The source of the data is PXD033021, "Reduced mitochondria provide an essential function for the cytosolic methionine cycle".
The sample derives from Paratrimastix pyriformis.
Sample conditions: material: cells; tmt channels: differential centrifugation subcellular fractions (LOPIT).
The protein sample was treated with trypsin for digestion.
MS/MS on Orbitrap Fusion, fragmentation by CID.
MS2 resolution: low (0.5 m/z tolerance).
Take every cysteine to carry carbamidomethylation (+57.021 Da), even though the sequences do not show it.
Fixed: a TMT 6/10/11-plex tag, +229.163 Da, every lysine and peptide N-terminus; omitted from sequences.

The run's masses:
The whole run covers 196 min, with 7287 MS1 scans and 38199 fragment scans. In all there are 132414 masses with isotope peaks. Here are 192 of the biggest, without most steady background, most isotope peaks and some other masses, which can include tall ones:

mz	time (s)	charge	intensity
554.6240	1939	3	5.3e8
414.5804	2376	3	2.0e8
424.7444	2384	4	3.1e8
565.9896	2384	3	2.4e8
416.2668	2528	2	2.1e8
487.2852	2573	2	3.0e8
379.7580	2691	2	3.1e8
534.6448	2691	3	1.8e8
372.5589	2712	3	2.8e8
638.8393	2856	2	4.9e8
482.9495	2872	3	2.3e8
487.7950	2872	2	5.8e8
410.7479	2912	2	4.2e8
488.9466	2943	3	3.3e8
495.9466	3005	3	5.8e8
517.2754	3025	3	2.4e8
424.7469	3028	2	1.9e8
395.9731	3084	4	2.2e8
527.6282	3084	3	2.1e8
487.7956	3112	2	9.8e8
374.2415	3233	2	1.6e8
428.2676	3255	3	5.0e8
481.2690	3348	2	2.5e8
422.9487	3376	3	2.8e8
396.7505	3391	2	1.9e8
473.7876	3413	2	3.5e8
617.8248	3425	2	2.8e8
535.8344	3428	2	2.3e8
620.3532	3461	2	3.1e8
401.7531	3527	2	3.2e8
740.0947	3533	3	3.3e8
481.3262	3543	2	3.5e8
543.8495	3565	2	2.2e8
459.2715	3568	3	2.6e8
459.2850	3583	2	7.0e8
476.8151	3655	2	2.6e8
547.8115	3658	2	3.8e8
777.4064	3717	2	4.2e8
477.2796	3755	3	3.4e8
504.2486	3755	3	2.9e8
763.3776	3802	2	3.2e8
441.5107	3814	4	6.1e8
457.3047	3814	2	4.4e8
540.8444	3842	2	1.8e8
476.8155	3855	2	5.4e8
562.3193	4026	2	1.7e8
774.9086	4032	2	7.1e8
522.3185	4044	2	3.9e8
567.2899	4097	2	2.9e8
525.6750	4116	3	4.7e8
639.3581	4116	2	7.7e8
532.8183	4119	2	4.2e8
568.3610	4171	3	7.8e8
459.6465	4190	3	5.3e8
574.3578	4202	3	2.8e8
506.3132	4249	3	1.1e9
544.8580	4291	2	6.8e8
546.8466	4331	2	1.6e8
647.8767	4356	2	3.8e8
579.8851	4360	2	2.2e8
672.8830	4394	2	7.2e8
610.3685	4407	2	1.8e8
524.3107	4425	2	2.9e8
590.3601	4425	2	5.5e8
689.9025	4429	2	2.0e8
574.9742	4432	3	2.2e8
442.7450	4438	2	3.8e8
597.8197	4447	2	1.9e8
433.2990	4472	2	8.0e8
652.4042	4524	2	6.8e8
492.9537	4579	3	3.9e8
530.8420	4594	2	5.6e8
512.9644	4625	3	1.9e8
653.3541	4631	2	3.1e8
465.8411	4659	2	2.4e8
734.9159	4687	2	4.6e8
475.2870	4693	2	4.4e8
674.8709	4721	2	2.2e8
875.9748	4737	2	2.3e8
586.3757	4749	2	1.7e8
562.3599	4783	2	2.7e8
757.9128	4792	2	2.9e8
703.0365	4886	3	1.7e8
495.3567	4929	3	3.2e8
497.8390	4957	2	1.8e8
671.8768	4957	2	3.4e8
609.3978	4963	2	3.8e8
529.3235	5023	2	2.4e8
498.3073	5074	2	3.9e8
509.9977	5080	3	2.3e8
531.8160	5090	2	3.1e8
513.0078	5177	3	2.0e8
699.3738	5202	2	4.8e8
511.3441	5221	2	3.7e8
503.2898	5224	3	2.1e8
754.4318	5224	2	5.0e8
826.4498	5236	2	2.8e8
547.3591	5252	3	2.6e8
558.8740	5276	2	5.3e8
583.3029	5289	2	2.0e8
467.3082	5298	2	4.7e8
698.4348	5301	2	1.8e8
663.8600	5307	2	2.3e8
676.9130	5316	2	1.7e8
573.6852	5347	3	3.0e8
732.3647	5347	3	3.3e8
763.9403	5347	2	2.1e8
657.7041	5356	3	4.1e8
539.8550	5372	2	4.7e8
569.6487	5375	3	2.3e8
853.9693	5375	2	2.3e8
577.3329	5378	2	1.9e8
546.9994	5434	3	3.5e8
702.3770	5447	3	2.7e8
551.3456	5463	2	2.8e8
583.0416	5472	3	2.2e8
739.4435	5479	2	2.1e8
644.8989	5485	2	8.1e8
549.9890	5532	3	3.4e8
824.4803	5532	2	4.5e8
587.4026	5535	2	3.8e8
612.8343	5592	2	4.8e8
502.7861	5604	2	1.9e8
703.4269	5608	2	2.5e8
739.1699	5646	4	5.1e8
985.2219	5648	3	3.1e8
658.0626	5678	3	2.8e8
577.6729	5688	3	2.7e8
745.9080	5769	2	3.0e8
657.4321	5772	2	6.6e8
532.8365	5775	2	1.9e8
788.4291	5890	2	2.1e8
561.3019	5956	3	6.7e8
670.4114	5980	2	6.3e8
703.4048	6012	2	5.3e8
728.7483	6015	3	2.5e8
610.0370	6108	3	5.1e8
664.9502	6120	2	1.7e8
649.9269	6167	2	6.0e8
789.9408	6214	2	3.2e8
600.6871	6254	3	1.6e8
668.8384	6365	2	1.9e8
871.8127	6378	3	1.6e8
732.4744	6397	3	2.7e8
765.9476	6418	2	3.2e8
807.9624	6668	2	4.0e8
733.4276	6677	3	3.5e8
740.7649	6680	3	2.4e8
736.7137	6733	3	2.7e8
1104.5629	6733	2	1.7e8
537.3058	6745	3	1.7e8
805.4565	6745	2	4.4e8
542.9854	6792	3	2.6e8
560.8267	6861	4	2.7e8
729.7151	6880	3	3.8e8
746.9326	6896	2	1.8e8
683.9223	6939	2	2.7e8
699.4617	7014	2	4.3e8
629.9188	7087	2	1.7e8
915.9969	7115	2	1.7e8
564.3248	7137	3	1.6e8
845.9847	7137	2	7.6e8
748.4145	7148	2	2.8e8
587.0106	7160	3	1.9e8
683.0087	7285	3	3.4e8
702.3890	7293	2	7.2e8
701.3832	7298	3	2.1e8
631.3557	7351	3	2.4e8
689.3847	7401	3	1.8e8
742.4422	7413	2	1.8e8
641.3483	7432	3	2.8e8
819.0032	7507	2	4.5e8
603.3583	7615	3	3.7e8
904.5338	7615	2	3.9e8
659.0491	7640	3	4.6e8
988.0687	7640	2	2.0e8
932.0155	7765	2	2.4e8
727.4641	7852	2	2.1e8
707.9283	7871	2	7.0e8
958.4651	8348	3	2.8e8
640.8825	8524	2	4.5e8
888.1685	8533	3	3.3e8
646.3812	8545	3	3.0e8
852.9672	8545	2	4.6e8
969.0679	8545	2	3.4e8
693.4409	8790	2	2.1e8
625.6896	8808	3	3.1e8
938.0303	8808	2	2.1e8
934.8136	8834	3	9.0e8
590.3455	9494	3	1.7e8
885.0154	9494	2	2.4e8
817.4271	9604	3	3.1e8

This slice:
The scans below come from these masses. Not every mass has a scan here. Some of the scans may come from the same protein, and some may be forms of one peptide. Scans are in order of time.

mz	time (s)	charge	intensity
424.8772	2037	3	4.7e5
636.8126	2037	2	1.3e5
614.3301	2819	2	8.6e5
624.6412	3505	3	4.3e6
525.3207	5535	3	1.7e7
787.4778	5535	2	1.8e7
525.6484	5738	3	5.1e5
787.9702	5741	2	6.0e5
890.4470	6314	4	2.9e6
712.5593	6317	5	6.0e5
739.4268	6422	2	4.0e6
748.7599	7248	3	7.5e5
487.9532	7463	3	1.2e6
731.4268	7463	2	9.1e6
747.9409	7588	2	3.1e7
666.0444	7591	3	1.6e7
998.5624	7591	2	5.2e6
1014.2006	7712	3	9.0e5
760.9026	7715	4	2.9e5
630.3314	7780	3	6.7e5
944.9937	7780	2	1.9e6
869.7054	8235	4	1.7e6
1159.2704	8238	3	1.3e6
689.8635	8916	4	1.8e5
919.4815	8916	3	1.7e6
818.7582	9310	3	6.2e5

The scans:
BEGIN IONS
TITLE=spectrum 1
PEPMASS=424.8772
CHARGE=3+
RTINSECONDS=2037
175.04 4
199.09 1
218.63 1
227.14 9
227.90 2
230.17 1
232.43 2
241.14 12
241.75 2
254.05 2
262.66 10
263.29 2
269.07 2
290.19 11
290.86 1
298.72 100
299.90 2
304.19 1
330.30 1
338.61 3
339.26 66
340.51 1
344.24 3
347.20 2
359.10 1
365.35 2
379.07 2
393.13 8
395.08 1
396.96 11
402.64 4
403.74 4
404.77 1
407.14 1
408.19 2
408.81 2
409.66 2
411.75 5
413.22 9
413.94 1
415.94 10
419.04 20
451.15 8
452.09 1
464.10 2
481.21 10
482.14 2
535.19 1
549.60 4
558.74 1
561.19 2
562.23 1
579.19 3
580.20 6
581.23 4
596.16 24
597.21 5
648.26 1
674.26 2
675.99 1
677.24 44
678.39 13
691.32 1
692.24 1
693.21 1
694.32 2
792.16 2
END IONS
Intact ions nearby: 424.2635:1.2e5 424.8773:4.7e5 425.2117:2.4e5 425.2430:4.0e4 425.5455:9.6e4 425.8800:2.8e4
Peptide call: NHDPEFER
Probability correct: 0.99
Could also be: n/a
Fragment annotation: 175.04 = y1, 241.14 = b2++, 298.72 = b3++, 339.26 = y5++, 344.24 = b1, 396.96 = y6++, 402.64 = b5-H2O++, 411.75 = b5++, 419.04 = precursor-H2O+++, 451.15 = y3, 452.09 = y3 isotope, 481.21 = b2, 482.14 = b2 isotope, 549.60 = b7++, 579.19 = b3-NH3, 580.20 = y4, 596.16 = b3, 597.21 = b3 isotope, 677.24 = y5, 678.39 = y5 isotope, 792.16 = y6

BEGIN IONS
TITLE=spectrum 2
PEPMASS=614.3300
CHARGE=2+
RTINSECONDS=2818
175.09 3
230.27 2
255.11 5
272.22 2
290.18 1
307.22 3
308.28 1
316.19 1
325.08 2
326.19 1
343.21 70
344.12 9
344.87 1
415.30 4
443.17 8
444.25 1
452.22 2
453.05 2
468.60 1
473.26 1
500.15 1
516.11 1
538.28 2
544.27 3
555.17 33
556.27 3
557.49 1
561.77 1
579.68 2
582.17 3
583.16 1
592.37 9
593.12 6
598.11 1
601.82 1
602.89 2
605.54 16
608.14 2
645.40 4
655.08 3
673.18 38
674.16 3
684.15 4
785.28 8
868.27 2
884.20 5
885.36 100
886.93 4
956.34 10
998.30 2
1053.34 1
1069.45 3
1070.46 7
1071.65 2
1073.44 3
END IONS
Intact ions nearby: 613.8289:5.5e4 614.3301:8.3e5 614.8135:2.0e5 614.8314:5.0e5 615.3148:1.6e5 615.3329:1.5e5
Peptide call: NVTEPDAPR
Probability correct: 0.99
Could also be: n/a
Fragment annotation: 175.09 = y1, 255.11 = y2-NH3, 272.22 = y2, 343.21 = y3, 344.12 = b1, 415.30 = a2, 443.17 = b2, 444.25 = b2 isotope, 544.27 = b3, 555.17 = y5, 556.27 = y5 isotope, 605.54 = precursor-H2O++, 673.18 = b4, 674.16 = b4 isotope, 684.15 = y6, 785.28 = y7, 885.36 = b6, 956.34 = b7

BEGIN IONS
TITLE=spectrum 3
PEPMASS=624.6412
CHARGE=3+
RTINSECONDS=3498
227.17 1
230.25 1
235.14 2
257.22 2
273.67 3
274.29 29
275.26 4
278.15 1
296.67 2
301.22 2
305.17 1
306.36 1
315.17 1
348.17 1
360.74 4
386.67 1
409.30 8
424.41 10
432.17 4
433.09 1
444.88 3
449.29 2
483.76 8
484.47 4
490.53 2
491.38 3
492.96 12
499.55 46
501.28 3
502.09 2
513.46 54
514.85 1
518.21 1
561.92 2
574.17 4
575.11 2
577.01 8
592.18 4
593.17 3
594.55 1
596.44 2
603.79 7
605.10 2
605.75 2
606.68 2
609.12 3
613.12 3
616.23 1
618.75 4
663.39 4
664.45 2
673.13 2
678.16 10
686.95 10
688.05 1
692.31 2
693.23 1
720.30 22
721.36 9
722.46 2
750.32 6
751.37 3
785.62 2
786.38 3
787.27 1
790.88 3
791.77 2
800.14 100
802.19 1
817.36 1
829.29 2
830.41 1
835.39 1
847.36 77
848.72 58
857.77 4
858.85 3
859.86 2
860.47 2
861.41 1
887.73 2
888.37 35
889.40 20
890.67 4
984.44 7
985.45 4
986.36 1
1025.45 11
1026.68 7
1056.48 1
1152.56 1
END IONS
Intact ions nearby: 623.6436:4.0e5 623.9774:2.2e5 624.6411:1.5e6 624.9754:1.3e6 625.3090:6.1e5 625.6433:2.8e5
Peptide call: AMCQPAHPSYPEVR
Probability correct: 0.99
Could also be: n/a
Fragment annotation: 274.29 = y2, 301.22 = b1, 424.41 = y7++, 432.17 = b2, 433.09 = b2 isotope, 492.96 = y8++, 513.46 = b7++, 574.17 = b3-H2O, 577.01 = y10++, 592.18 = b3, 663.39 = y5, 664.45 = y5 isotope, 678.16 = b10-H2O++ or b10-NH3++, 686.95 = b10++, 720.30 = b4, 721.36 = b4 isotope, 750.32 = y6, 751.37 = y6 isotope, 786.38 = y13++, 800.14 = b12++, 847.36 = y7, 888.37 = b6, 889.40 = b6 isotope, 984.44 = y8, 985.45 = y8 isotope, 1025.45 = b7

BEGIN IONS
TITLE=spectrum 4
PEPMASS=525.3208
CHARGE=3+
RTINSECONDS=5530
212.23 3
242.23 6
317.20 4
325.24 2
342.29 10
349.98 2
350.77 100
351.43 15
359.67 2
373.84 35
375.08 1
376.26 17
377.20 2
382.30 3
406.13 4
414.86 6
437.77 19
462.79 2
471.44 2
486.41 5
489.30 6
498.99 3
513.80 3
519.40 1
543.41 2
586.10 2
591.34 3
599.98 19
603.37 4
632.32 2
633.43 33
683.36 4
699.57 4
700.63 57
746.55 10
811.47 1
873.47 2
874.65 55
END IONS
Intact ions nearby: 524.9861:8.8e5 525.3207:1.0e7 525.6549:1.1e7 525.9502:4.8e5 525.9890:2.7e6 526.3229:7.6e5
Peptide call: QAGFLQPNIK
Probability correct: 0.99
Could also be: n/a
Fragment annotation: 350.77 = y4++, 373.84 = b5++, 376.26 = y1, 377.20 = y1 isotope, 414.86 = y5++, 437.77 = b6++, 489.30 = y2, 543.41 = b8++, 599.98 = b9++, 603.37 = y3, 633.43 = b4, 700.63 = y4, 746.55 = b5, 874.65 = b6

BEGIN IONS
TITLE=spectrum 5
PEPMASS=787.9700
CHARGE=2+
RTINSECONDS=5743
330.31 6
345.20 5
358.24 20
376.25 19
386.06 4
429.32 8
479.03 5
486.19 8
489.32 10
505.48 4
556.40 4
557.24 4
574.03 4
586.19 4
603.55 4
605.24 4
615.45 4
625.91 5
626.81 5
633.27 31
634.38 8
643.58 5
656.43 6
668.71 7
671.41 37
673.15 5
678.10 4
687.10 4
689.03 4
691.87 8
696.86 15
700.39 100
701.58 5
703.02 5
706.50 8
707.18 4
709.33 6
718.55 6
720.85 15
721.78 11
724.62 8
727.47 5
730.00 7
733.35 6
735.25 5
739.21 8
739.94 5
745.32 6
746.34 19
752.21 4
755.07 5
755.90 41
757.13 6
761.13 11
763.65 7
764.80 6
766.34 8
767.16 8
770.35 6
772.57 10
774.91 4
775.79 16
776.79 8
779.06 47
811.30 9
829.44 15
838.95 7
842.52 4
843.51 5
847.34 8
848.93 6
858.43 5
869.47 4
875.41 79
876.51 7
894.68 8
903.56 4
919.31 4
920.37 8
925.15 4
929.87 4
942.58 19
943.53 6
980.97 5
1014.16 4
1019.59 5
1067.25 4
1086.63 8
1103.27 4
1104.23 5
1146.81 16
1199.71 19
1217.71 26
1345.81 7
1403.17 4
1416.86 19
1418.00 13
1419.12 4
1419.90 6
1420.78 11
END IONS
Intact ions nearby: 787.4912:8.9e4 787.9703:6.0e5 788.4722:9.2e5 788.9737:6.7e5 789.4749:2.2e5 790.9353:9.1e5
Relative to scan 4, the neutral mass is about 0.98 Da heavier. The peaks in common include scan 4's b4, b5, y1, y2 and y4.
Peptide call: QAGFLQ[Deamidated]PNIK
Probability correct: 0.99
Could also be: n/a
Fragment annotation: 358.24 = b1, 376.25 = y1, 429.32 = b2, 486.19 = b3, 489.32 = y2, 605.24 = a4, 633.27 = b4, 634.38 = b4 isotope, 700.39 = y4, 701.58 = y4 isotope, 746.34 = b5, 779.06 = precursor-H2O++, 829.44 = y5, 858.43 = b6-NH3, 875.41 = b6, 876.51 = b6 isotope, 942.58 = y6, 943.53 = y6 isotope, 1086.63 = b8, 1146.81 = y8, 1199.71 = b9, 1217.71 = y9

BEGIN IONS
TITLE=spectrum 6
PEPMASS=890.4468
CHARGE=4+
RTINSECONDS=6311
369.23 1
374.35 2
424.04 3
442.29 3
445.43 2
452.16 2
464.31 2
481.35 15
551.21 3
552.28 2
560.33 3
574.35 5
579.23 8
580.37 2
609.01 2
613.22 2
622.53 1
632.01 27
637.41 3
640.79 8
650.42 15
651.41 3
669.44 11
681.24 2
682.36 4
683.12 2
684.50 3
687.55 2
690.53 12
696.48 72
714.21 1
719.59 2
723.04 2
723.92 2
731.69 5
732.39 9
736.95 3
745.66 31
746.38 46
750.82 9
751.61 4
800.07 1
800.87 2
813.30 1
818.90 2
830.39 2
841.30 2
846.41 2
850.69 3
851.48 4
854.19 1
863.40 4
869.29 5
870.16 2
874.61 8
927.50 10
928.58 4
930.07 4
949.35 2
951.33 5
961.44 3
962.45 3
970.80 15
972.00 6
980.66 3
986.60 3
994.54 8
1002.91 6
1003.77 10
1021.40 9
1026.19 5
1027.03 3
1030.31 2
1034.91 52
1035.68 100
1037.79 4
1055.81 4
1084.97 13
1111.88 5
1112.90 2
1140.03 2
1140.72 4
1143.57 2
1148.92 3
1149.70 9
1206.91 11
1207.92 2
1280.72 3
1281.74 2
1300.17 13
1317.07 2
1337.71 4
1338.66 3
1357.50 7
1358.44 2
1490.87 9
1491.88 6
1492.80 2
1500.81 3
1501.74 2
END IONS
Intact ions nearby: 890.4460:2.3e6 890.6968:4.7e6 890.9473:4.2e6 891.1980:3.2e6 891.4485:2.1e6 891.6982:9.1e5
Peptide call: VLHAPVDWDEVPAEATVYGPGAQPM[Oxidation]THAQAR
Probability correct: 0.98
Could also be: n/a
Fragment annotation: 442.29 = b2, 481.35 = b7++, 579.23 = b3, 580.37 = b3 isotope, 632.01 = b9++, 650.42 = b4, 651.41 = b4 isotope, 669.44 = y13++, 690.53 = y20+++, 696.48 = b10++, 746.38 = b11++, 750.82 = y14++, 927.50 = y8, 928.58 = y8 isotope, 930.07 = b15++, 961.44 = b7, 970.80 = y27+++, 980.66 = b16++, 986.60 = y19++, 994.54 = y28+++, 1021.40 = b17-H2O++, 1030.31 = b17++, 1034.91 = y20++, 1084.97 = y21++, 1206.91 = y23++, 1280.72 = y12, 1281.74 = y12 isotope, 1337.71 = y13, 1338.66 = y13 isotope, 1490.87 = b11 or y28++, 1500.81 = y14, 1501.74 = y14 isotope

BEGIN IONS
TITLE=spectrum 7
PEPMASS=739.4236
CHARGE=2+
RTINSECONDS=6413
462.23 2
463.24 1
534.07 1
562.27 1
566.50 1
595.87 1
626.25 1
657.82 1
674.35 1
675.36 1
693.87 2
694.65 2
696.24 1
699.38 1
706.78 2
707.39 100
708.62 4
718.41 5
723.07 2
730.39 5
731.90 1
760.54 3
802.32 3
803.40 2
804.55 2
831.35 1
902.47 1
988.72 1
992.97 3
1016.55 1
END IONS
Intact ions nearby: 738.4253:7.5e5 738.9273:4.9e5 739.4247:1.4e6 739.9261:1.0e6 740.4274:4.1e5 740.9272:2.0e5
Peptide call: AAGM[Oxidation]AIPVFSIR
Probability correct: 0.90
Could also be: n/a
Fragment annotation: 718.41 = y6, 730.39 = precursor-H2O++, 760.54 = b6

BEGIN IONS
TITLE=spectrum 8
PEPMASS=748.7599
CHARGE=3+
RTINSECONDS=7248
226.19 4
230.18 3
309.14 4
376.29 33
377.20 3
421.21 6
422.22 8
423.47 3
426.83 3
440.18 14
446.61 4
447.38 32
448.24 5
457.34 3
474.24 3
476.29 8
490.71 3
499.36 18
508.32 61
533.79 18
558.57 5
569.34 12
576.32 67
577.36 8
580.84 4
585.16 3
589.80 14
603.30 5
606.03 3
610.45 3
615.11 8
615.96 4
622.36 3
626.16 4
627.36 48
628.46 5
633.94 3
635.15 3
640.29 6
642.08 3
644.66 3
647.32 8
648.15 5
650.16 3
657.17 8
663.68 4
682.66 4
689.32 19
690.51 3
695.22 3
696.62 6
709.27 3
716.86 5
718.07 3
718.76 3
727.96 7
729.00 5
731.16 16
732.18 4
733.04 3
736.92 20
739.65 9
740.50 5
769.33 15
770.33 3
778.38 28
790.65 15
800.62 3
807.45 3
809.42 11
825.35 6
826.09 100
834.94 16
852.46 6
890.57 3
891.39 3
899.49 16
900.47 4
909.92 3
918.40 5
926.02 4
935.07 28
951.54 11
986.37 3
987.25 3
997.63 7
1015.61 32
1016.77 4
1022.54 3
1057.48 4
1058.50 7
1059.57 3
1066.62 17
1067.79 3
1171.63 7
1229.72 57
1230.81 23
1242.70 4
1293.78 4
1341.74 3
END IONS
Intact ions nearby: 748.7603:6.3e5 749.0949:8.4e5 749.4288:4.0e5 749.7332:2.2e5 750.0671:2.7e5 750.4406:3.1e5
Peptide call: LNGLPQVDYPQTLEAK
Probability correct: 0.99
Could also be: n/a
Fragment annotation: 376.29 = y1, 377.20 = y1 isotope, 440.18 = b2-NH3, 447.38 = y2, 448.24 = y2 isotope, 457.34 = b2, 476.29 = b7++, 508.32 = y7++, 533.79 = b8++, 576.32 = y3, 577.36 = y3 isotope, 589.80 = y8++, 627.36 = b4, 628.46 = b4 isotope, 647.32 = y9++, 689.32 = y4, 690.51 = y4 isotope, 769.33 = b12-H2O++, 778.38 = b12++, 790.65 = y5, 809.42 = y12++, 826.09 = b13-H2O++, 834.94 = b13++, 852.46 = b6, 899.49 = b14++, 935.07 = b15++, 951.54 = b7 or y15++, 997.63 = y7-H2O, 1015.61 = y7, 1016.77 = y7 isotope, 1066.62 = b8, 1067.79 = b8 isotope, 1229.72 = b9, 1230.81 = b9 isotope, 1293.78 = y9

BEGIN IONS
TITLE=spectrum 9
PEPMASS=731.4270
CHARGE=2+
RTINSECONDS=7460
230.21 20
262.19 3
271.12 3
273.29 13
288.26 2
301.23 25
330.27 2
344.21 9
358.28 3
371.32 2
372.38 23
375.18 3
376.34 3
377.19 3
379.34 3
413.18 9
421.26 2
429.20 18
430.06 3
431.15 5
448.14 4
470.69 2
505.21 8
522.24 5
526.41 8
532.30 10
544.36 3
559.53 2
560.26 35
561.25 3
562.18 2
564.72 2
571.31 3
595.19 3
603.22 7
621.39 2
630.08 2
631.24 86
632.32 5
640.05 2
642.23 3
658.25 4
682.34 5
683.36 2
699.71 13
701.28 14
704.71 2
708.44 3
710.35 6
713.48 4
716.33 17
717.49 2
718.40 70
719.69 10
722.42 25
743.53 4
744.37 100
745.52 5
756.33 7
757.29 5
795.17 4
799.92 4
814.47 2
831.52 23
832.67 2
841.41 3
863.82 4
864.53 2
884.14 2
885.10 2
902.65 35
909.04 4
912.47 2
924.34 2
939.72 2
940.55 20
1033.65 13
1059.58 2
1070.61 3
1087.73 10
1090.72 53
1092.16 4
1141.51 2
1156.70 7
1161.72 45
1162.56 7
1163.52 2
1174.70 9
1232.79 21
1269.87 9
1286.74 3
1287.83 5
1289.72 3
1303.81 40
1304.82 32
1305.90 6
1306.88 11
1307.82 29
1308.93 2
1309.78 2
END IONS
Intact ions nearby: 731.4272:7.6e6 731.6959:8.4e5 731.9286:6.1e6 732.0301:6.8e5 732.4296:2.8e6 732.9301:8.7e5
Peptide call: AAGMAIPVFSIR
Probability correct: 0.99
Could also be: n/a
Fragment annotation: 271.12 = y2-NH3, 273.29 = a1, 288.26 = y2, 301.23 = b1, 344.21 = a2, 358.28 = y3-NH3, 372.38 = b2, 375.18 = y3, 429.20 = b3, 430.06 = b3 isotope, 505.21 = y4-NH3, 522.24 = y4, 532.30 = a4, 560.26 = b4, 561.25 = b4 isotope, 621.39 = y5, 631.24 = b5, 632.32 = b5 isotope, 701.28 = y6-NH3, 718.40 = y6, 722.42 = precursor-H2O++, 744.37 = b6, 745.52 = b6 isotope, 814.47 = y7-NH3, 831.52 = y7, 832.67 = y7 isotope, 841.41 = b7, 902.65 = y8, 940.55 = b8, 1033.65 = y9, 1087.73 = b9, 1090.72 = y10, 1156.70 = b10-H2O, 1161.72 = y11, 1162.56 = y11 isotope, 1174.70 = b10, 1269.87 = b11-H2O, 1287.83 = b11

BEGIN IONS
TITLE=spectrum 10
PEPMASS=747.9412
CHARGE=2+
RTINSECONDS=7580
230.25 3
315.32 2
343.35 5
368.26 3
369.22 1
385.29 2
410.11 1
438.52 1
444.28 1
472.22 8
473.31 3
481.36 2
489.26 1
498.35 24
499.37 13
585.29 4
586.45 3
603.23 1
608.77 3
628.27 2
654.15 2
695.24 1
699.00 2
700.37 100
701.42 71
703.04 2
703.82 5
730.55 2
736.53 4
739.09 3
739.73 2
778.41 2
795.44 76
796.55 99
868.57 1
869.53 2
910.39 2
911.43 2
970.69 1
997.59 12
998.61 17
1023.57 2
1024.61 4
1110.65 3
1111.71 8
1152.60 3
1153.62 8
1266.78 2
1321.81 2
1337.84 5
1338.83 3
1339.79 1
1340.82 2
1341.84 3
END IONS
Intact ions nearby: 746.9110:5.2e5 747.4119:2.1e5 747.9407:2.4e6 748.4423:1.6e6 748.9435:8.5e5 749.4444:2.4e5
Peptide call: IELDPAELPLR
Probability correct: 0.99
Could also be: n/a
Fragment annotation: 315.32 = a1, 343.35 = b1, 368.26 = y3-NH3, 369.22 = y3-NH3 isotope, 385.29 = y3, 444.28 = a2, 472.22 = b2, 473.31 = b2 isotope, 498.35 = y4, 585.29 = b3, 700.37 = b4, 739.09 = precursor-H2O++, 795.44 = y7, 997.59 = b7, 1023.57 = y9, 1110.65 = b8, 1152.60 = y10

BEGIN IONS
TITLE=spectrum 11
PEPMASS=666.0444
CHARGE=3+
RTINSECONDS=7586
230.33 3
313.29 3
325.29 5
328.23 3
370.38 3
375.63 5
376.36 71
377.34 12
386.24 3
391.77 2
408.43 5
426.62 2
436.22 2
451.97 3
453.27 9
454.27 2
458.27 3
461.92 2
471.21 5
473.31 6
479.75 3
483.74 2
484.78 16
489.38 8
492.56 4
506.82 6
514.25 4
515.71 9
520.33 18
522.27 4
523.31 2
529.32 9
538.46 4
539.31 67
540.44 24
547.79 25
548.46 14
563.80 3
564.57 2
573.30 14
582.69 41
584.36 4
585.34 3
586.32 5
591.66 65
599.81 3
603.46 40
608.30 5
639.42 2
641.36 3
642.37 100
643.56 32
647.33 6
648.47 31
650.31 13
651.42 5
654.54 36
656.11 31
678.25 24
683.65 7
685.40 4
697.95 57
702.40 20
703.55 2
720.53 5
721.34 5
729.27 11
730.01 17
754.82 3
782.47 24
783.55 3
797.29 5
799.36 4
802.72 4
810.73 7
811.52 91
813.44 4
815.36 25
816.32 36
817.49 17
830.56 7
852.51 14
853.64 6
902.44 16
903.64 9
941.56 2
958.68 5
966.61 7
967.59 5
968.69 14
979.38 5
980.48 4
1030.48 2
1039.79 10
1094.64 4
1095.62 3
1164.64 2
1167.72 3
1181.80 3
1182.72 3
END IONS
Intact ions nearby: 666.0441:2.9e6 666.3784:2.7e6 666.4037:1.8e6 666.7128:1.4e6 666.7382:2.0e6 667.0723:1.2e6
Peptide call: DIALPLNQSFEYK
Probability correct: 0.99
Could also be: n/a
Fragment annotation: 376.36 = y1, 377.34 = y1 isotope, 458.27 = b2, 483.74 = b7++, 515.71 = y6++, 522.27 = y2-NH3, 529.32 = b3, 539.31 = y2, 540.44 = y2 isotope, 547.79 = b8++, 591.66 = b9++, 642.37 = b4, 643.56 = b4 isotope, 650.31 = y3-H2O, 656.11 = b10-H2O++, 678.25 = y9++, 729.27 = b11++, 815.36 = y4, 852.51 = b6, 853.64 = b6 isotope, 902.44 = y5, 903.64 = y5 isotope, 966.61 = b7, 967.59 = b7 isotope, 1030.48 = y6, 1094.64 = b8

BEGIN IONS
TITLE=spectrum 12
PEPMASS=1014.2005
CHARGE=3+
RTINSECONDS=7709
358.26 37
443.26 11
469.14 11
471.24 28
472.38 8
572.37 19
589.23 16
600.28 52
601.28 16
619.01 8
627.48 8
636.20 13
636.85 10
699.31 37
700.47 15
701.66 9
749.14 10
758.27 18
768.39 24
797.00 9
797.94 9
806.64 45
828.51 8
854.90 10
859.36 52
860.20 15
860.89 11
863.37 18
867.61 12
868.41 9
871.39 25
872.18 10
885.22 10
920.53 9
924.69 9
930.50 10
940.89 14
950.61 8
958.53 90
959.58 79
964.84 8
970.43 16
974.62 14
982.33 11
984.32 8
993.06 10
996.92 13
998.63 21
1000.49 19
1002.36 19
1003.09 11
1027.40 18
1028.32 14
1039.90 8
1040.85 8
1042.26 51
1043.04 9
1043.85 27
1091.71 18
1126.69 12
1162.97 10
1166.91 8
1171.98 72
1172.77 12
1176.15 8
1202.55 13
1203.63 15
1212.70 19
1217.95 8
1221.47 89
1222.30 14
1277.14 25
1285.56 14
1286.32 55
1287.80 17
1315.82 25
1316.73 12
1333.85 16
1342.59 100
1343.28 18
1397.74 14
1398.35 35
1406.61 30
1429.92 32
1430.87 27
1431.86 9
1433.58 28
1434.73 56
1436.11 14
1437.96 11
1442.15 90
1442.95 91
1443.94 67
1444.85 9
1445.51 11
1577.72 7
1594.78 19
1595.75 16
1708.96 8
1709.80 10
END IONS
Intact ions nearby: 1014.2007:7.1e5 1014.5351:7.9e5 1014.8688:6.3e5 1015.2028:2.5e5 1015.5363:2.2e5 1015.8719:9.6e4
Peptide call: QLEVCVPFLNPNEQVGVIGESGNRR
Probability correct: 0.99
Could also be: n/a
Fragment annotation: 358.26 = b1, 443.26 = a2, 471.24 = b2, 472.38 = b2 isotope, 589.23 = y5, 600.28 = b3, 601.28 = b3 isotope, 636.20 = y12++, 699.31 = b4, 700.47 = b4 isotope, 758.27 = y14++ or y7-NH3, 806.64 = y15++, 859.36 = b5, 860.20 = b5 isotope, 863.37 = y16++, 871.39 = y8-NH3, 958.53 = b6, 970.43 = y9-NH3, 1042.26 = y19++, 1091.71 = y20++, 1171.98 = y21++, 1202.55 = b8, 1217.95 = b20-H2O++, 1221.47 = y22++, 1285.56 = y23++, 1315.82 = b9, 1316.73 = b9 isotope, 1342.59 = y24++, 1429.92 = b10, 1430.87 = b10 isotope, 1433.58 = b24++

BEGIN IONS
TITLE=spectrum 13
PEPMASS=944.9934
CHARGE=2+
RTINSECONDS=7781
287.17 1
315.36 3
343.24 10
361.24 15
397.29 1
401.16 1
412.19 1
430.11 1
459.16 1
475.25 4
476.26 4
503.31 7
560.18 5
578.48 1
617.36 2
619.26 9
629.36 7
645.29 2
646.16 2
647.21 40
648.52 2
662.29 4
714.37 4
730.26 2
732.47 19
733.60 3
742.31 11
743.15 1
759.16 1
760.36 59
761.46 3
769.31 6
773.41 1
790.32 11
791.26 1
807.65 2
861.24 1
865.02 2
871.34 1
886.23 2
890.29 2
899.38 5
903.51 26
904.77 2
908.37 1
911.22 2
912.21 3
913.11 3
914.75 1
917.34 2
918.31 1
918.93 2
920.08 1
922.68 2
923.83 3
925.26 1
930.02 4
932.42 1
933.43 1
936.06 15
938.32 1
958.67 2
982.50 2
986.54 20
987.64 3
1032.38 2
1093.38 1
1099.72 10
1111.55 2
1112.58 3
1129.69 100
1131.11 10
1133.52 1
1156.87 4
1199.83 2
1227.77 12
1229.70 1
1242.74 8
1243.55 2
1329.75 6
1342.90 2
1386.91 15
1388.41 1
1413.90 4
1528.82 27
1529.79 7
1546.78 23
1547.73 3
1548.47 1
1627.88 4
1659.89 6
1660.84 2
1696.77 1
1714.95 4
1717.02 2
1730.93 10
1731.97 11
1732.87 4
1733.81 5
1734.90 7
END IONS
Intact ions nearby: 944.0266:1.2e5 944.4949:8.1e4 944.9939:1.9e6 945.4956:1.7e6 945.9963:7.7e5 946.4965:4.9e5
Peptide call: LCGSIPELGAWDVSR
Probability correct: 0.99
Could also be: n/a
Fragment annotation: 315.36 = a1, 343.24 = b1, 361.24 = y3, 475.25 = a2, 503.31 = b2, 560.18 = b3, 619.26 = a4, 629.36 = b4-H2O, 647.21 = b4, 662.29 = y5, 732.47 = a5, 742.31 = b5-H2O, 743.15 = b5-H2O isotope, 760.36 = b5, 761.46 = b5 isotope, 790.32 = y7, 791.26 = y7 isotope, 903.51 = y8, 936.06 = precursor-H2O++, 986.54 = b7, 987.64 = b7 isotope, 1032.38 = y9, 1099.72 = b8, 1112.58 = y10-NH3, 1129.69 = y10, 1156.87 = b9, 1227.77 = b10, 1242.74 = y11, 1243.55 = y11 isotope, 1329.75 = y12, 1386.91 = y13, 1413.90 = b11, 1528.82 = b12, 1546.78 = y14, 1547.73 = y14 isotope, 1627.88 = b13, 1714.95 = b14

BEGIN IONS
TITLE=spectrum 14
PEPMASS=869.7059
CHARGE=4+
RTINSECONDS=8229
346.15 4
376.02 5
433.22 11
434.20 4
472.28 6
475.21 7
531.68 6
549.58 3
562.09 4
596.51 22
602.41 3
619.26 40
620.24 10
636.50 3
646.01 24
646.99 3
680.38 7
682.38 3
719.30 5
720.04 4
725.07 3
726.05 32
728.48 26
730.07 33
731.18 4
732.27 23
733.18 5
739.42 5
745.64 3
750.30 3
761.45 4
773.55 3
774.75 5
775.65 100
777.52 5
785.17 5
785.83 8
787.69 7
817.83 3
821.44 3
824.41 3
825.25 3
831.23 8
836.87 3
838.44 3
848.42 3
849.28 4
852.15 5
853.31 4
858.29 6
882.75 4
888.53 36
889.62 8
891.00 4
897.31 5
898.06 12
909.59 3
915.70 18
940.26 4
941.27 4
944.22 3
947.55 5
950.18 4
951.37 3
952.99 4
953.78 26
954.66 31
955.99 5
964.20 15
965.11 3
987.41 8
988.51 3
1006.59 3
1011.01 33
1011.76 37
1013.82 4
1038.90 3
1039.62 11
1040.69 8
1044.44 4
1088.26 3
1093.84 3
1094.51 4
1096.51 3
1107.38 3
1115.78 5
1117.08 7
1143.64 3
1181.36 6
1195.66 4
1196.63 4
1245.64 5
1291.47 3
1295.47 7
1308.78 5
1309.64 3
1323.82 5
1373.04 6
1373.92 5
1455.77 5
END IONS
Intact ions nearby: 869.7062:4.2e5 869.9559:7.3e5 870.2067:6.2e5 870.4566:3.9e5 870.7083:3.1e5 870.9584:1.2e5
Peptide call: GNHIVAQLEVCVPFLNPNEQVGVIGESGNR
Probability correct: 0.99
Could also be: n/a
Fragment annotation: 346.15 = y3, 433.22 = y4, 434.20 = y4 isotope, 562.09 = y5, 596.51 = b9++, 619.26 = y6, 620.24 = y6 isotope, 646.01 = b10++, 726.05 = b11++, 728.48 = y14++, 732.27 = y7, 733.18 = y7 isotope, 750.30 = b5, 775.65 = b12++, 785.83 = y15++, 821.44 = b6, 831.23 = y8, 888.53 = y9, 889.62 = y9 isotope, 915.70 = y17++, 953.78 = b15++, 964.20 = y18++, 987.41 = y10, 988.51 = y10 isotope, 1011.01 = b16++, 1455.77 = y14

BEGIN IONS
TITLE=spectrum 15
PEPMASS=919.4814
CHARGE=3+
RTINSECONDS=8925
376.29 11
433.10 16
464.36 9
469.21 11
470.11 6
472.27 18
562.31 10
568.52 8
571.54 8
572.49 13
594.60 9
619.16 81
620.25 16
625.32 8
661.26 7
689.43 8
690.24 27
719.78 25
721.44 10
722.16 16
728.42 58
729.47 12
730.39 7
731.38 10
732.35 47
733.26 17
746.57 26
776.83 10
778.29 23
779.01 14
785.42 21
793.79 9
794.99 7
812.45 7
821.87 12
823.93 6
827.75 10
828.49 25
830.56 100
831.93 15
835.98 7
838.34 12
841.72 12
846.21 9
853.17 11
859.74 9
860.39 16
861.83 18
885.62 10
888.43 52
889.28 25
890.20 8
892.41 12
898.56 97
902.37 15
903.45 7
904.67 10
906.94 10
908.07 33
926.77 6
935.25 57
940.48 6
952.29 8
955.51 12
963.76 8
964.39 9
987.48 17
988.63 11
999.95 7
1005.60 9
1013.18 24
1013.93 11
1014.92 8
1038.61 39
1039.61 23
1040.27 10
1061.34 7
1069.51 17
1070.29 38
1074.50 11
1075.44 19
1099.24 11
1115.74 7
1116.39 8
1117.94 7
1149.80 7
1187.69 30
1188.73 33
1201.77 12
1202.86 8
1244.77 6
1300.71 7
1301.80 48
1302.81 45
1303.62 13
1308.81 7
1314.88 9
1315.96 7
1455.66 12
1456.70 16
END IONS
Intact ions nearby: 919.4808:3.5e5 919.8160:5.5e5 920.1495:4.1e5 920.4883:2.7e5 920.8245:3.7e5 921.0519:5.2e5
Relative to scan 14, this peptide measures about 719.37 Da lighter. The peaks in common include that scan's y6, y7, y9, y10, y14, y14++, y15++ and y18++.
Peptide call: LEVCVPFLNPNEQVGVIGESGNR
Probability correct: 0.99
Could also be: n/a
Fragment annotation: 433.10 = y4, 472.27 = b2, 562.31 = y5, 571.54 = b3, 619.16 = y6, 620.25 = y6 isotope, 728.42 = y14++, 731.38 = b4, 732.35 = y7, 733.26 = y7 isotope, 785.42 = y15++, 830.56 = b5, 885.62 = b13++, 888.43 = y9, 889.28 = y9 isotope, 935.25 = b14++, 964.39 = y18++, 987.48 = y10, 988.63 = y10 isotope, 1013.18 = b16++, 1013.93 = y19++, 1069.51 = b17++, 1074.50 = b7, 1115.74 = y11, 1187.69 = b8, 1244.77 = y12, 1301.80 = b9, 1302.81 = b9 isotope, 1455.66 = y14

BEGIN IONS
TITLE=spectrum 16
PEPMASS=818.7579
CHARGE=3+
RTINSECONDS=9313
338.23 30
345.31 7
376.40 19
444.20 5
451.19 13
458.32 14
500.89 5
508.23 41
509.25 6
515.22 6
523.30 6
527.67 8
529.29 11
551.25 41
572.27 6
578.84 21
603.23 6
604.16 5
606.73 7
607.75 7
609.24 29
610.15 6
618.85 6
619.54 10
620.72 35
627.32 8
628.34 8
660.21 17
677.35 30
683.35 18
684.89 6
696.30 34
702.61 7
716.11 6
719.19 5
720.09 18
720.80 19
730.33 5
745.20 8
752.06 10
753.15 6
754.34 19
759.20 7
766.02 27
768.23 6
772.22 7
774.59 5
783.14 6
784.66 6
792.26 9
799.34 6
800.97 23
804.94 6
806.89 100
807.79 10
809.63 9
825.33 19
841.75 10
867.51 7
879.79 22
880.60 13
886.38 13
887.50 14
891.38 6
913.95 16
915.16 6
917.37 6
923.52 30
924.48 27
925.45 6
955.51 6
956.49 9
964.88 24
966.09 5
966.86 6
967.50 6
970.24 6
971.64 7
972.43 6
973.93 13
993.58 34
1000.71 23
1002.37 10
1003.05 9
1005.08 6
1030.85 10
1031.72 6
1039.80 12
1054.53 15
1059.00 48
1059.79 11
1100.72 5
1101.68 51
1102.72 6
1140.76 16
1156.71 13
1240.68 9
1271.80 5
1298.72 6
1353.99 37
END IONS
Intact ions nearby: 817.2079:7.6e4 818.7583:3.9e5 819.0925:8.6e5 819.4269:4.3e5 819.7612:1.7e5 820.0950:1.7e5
Peptide call: FLADSQYWLPSYACFK
Probability correct: 0.99
Could also be: n/a
Fragment annotation: 376.40 = y1, 523.30 = y2, 551.25 = y7++, 620.72 = b8++, 677.35 = b9++, 683.35 = y3, 754.34 = y4, 1039.80 = y15++, 1054.53 = b7, 1101.68 = y7, 1102.72 = y7 isotope, 1240.68 = b8, 1353.99 = b9

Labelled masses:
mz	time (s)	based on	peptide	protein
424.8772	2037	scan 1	NHDPEFER	4-alpha-glucanotransferase (A0ABQ8UTR8)
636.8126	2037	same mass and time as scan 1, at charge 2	NHDPEFER	4-alpha-glucanotransferase (A0ABQ8UTR8)
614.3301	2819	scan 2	NVTEPDAPR	4-alpha-glucanotransferase (A0ABQ8UTR8)
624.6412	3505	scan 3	AMCQPAHPSYPEVR	4-alpha-glucanotransferase (A0ABQ8UTR8)
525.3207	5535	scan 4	QAGFLQPNIK	4-alpha-glucanotransferase (A0ABQ8UTR8)
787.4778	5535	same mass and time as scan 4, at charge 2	QAGFLQPNIK	4-alpha-glucanotransferase (A0ABQ8UTR8)
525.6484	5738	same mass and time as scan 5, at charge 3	QAGFLQ[Deamidated]PNIK	4-alpha-glucanotransferase (A0ABQ8UTR8)
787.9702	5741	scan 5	QAGFLQ[Deamidated]PNIK	4-alpha-glucanotransferase (A0ABQ8UTR8)
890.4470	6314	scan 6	VLHAPVDWDEVPAEATVYGPGAQPM[Oxidation]THAQAR	4-alpha-glucanotransferase (A0ABQ8UTR8)
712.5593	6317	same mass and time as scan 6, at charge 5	VLHAPVDWDEVPAEATVYGPGAQPM[Oxidation]THAQAR	4-alpha-glucanotransferase (A0ABQ8UTR8)
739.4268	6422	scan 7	AAGM[Oxidation]AIPVFSIR	4-alpha-glucanotransferase (A0ABQ8UTR8)
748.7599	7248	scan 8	LNGLPQVDYPQTLEAK	4-alpha-glucanotransferase (A0ABQ8UTR8)
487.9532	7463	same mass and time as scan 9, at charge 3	AAGMAIPVFSIR	4-alpha-glucanotransferase (A0ABQ8UTR8)
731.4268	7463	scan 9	AAGMAIPVFSIR	4-alpha-glucanotransferase (A0ABQ8UTR8)
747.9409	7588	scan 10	IELDPAELPLR	4-alpha-glucanotransferase (A0ABQ8UTR8)
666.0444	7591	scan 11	DIALPLNQSFEYK	4-alpha-glucanotransferase (A0ABQ8UTR8)
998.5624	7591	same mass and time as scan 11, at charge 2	DIALPLNQSFEYK	4-alpha-glucanotransferase (A0ABQ8UTR8)
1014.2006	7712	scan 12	QLEVCVPFLNPNEQVGVIGESGNRR	4-alpha-glucanotransferase (A0ABQ8UTR8)
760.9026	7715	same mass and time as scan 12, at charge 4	QLEVCVPFLNPNEQVGVIGESGNRR	4-alpha-glucanotransferase (A0ABQ8UTR8)
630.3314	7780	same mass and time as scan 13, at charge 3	LCGSIPELGAWDVSR	4-alpha-glucanotransferase (A0ABQ8UTR8)
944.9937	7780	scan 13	LCGSIPELGAWDVSR	4-alpha-glucanotransferase (A0ABQ8UTR8)
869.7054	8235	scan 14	GNHIVAQLEVCVPFLNPNEQVGVIGESGNR	4-alpha-glucanotransferase (A0ABQ8UTR8)
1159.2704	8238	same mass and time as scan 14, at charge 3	GNHIVAQLEVCVPFLNPNEQVGVIGESGNR	4-alpha-glucanotransferase (A0ABQ8UTR8)
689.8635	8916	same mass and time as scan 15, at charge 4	LEVCVPFLNPNEQVGVIGESGNR	4-alpha-glucanotransferase (A0ABQ8UTR8)
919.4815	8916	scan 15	LEVCVPFLNPNEQVGVIGESGNR	4-alpha-glucanotransferase (A0ABQ8UTR8)
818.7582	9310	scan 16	FLADSQYWLPSYACFK	4-alpha-glucanotransferase (A0ABQ8UTR8)

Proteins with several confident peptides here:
- Scans 1, 2, 3, 4, 5, 6, 7, 8, 9, 10, 11, 12, 13, 14, 15 and 16: 14 peptides of 4-alpha-glucanotransferase (PAPYR_1866, A0ABQ8UTR8). These scans cover residues 70-84, 99-111, 183-213, 235-245, 259-308, 330-341, 426-441, 459-482 and 512-525 of its 1027 residues.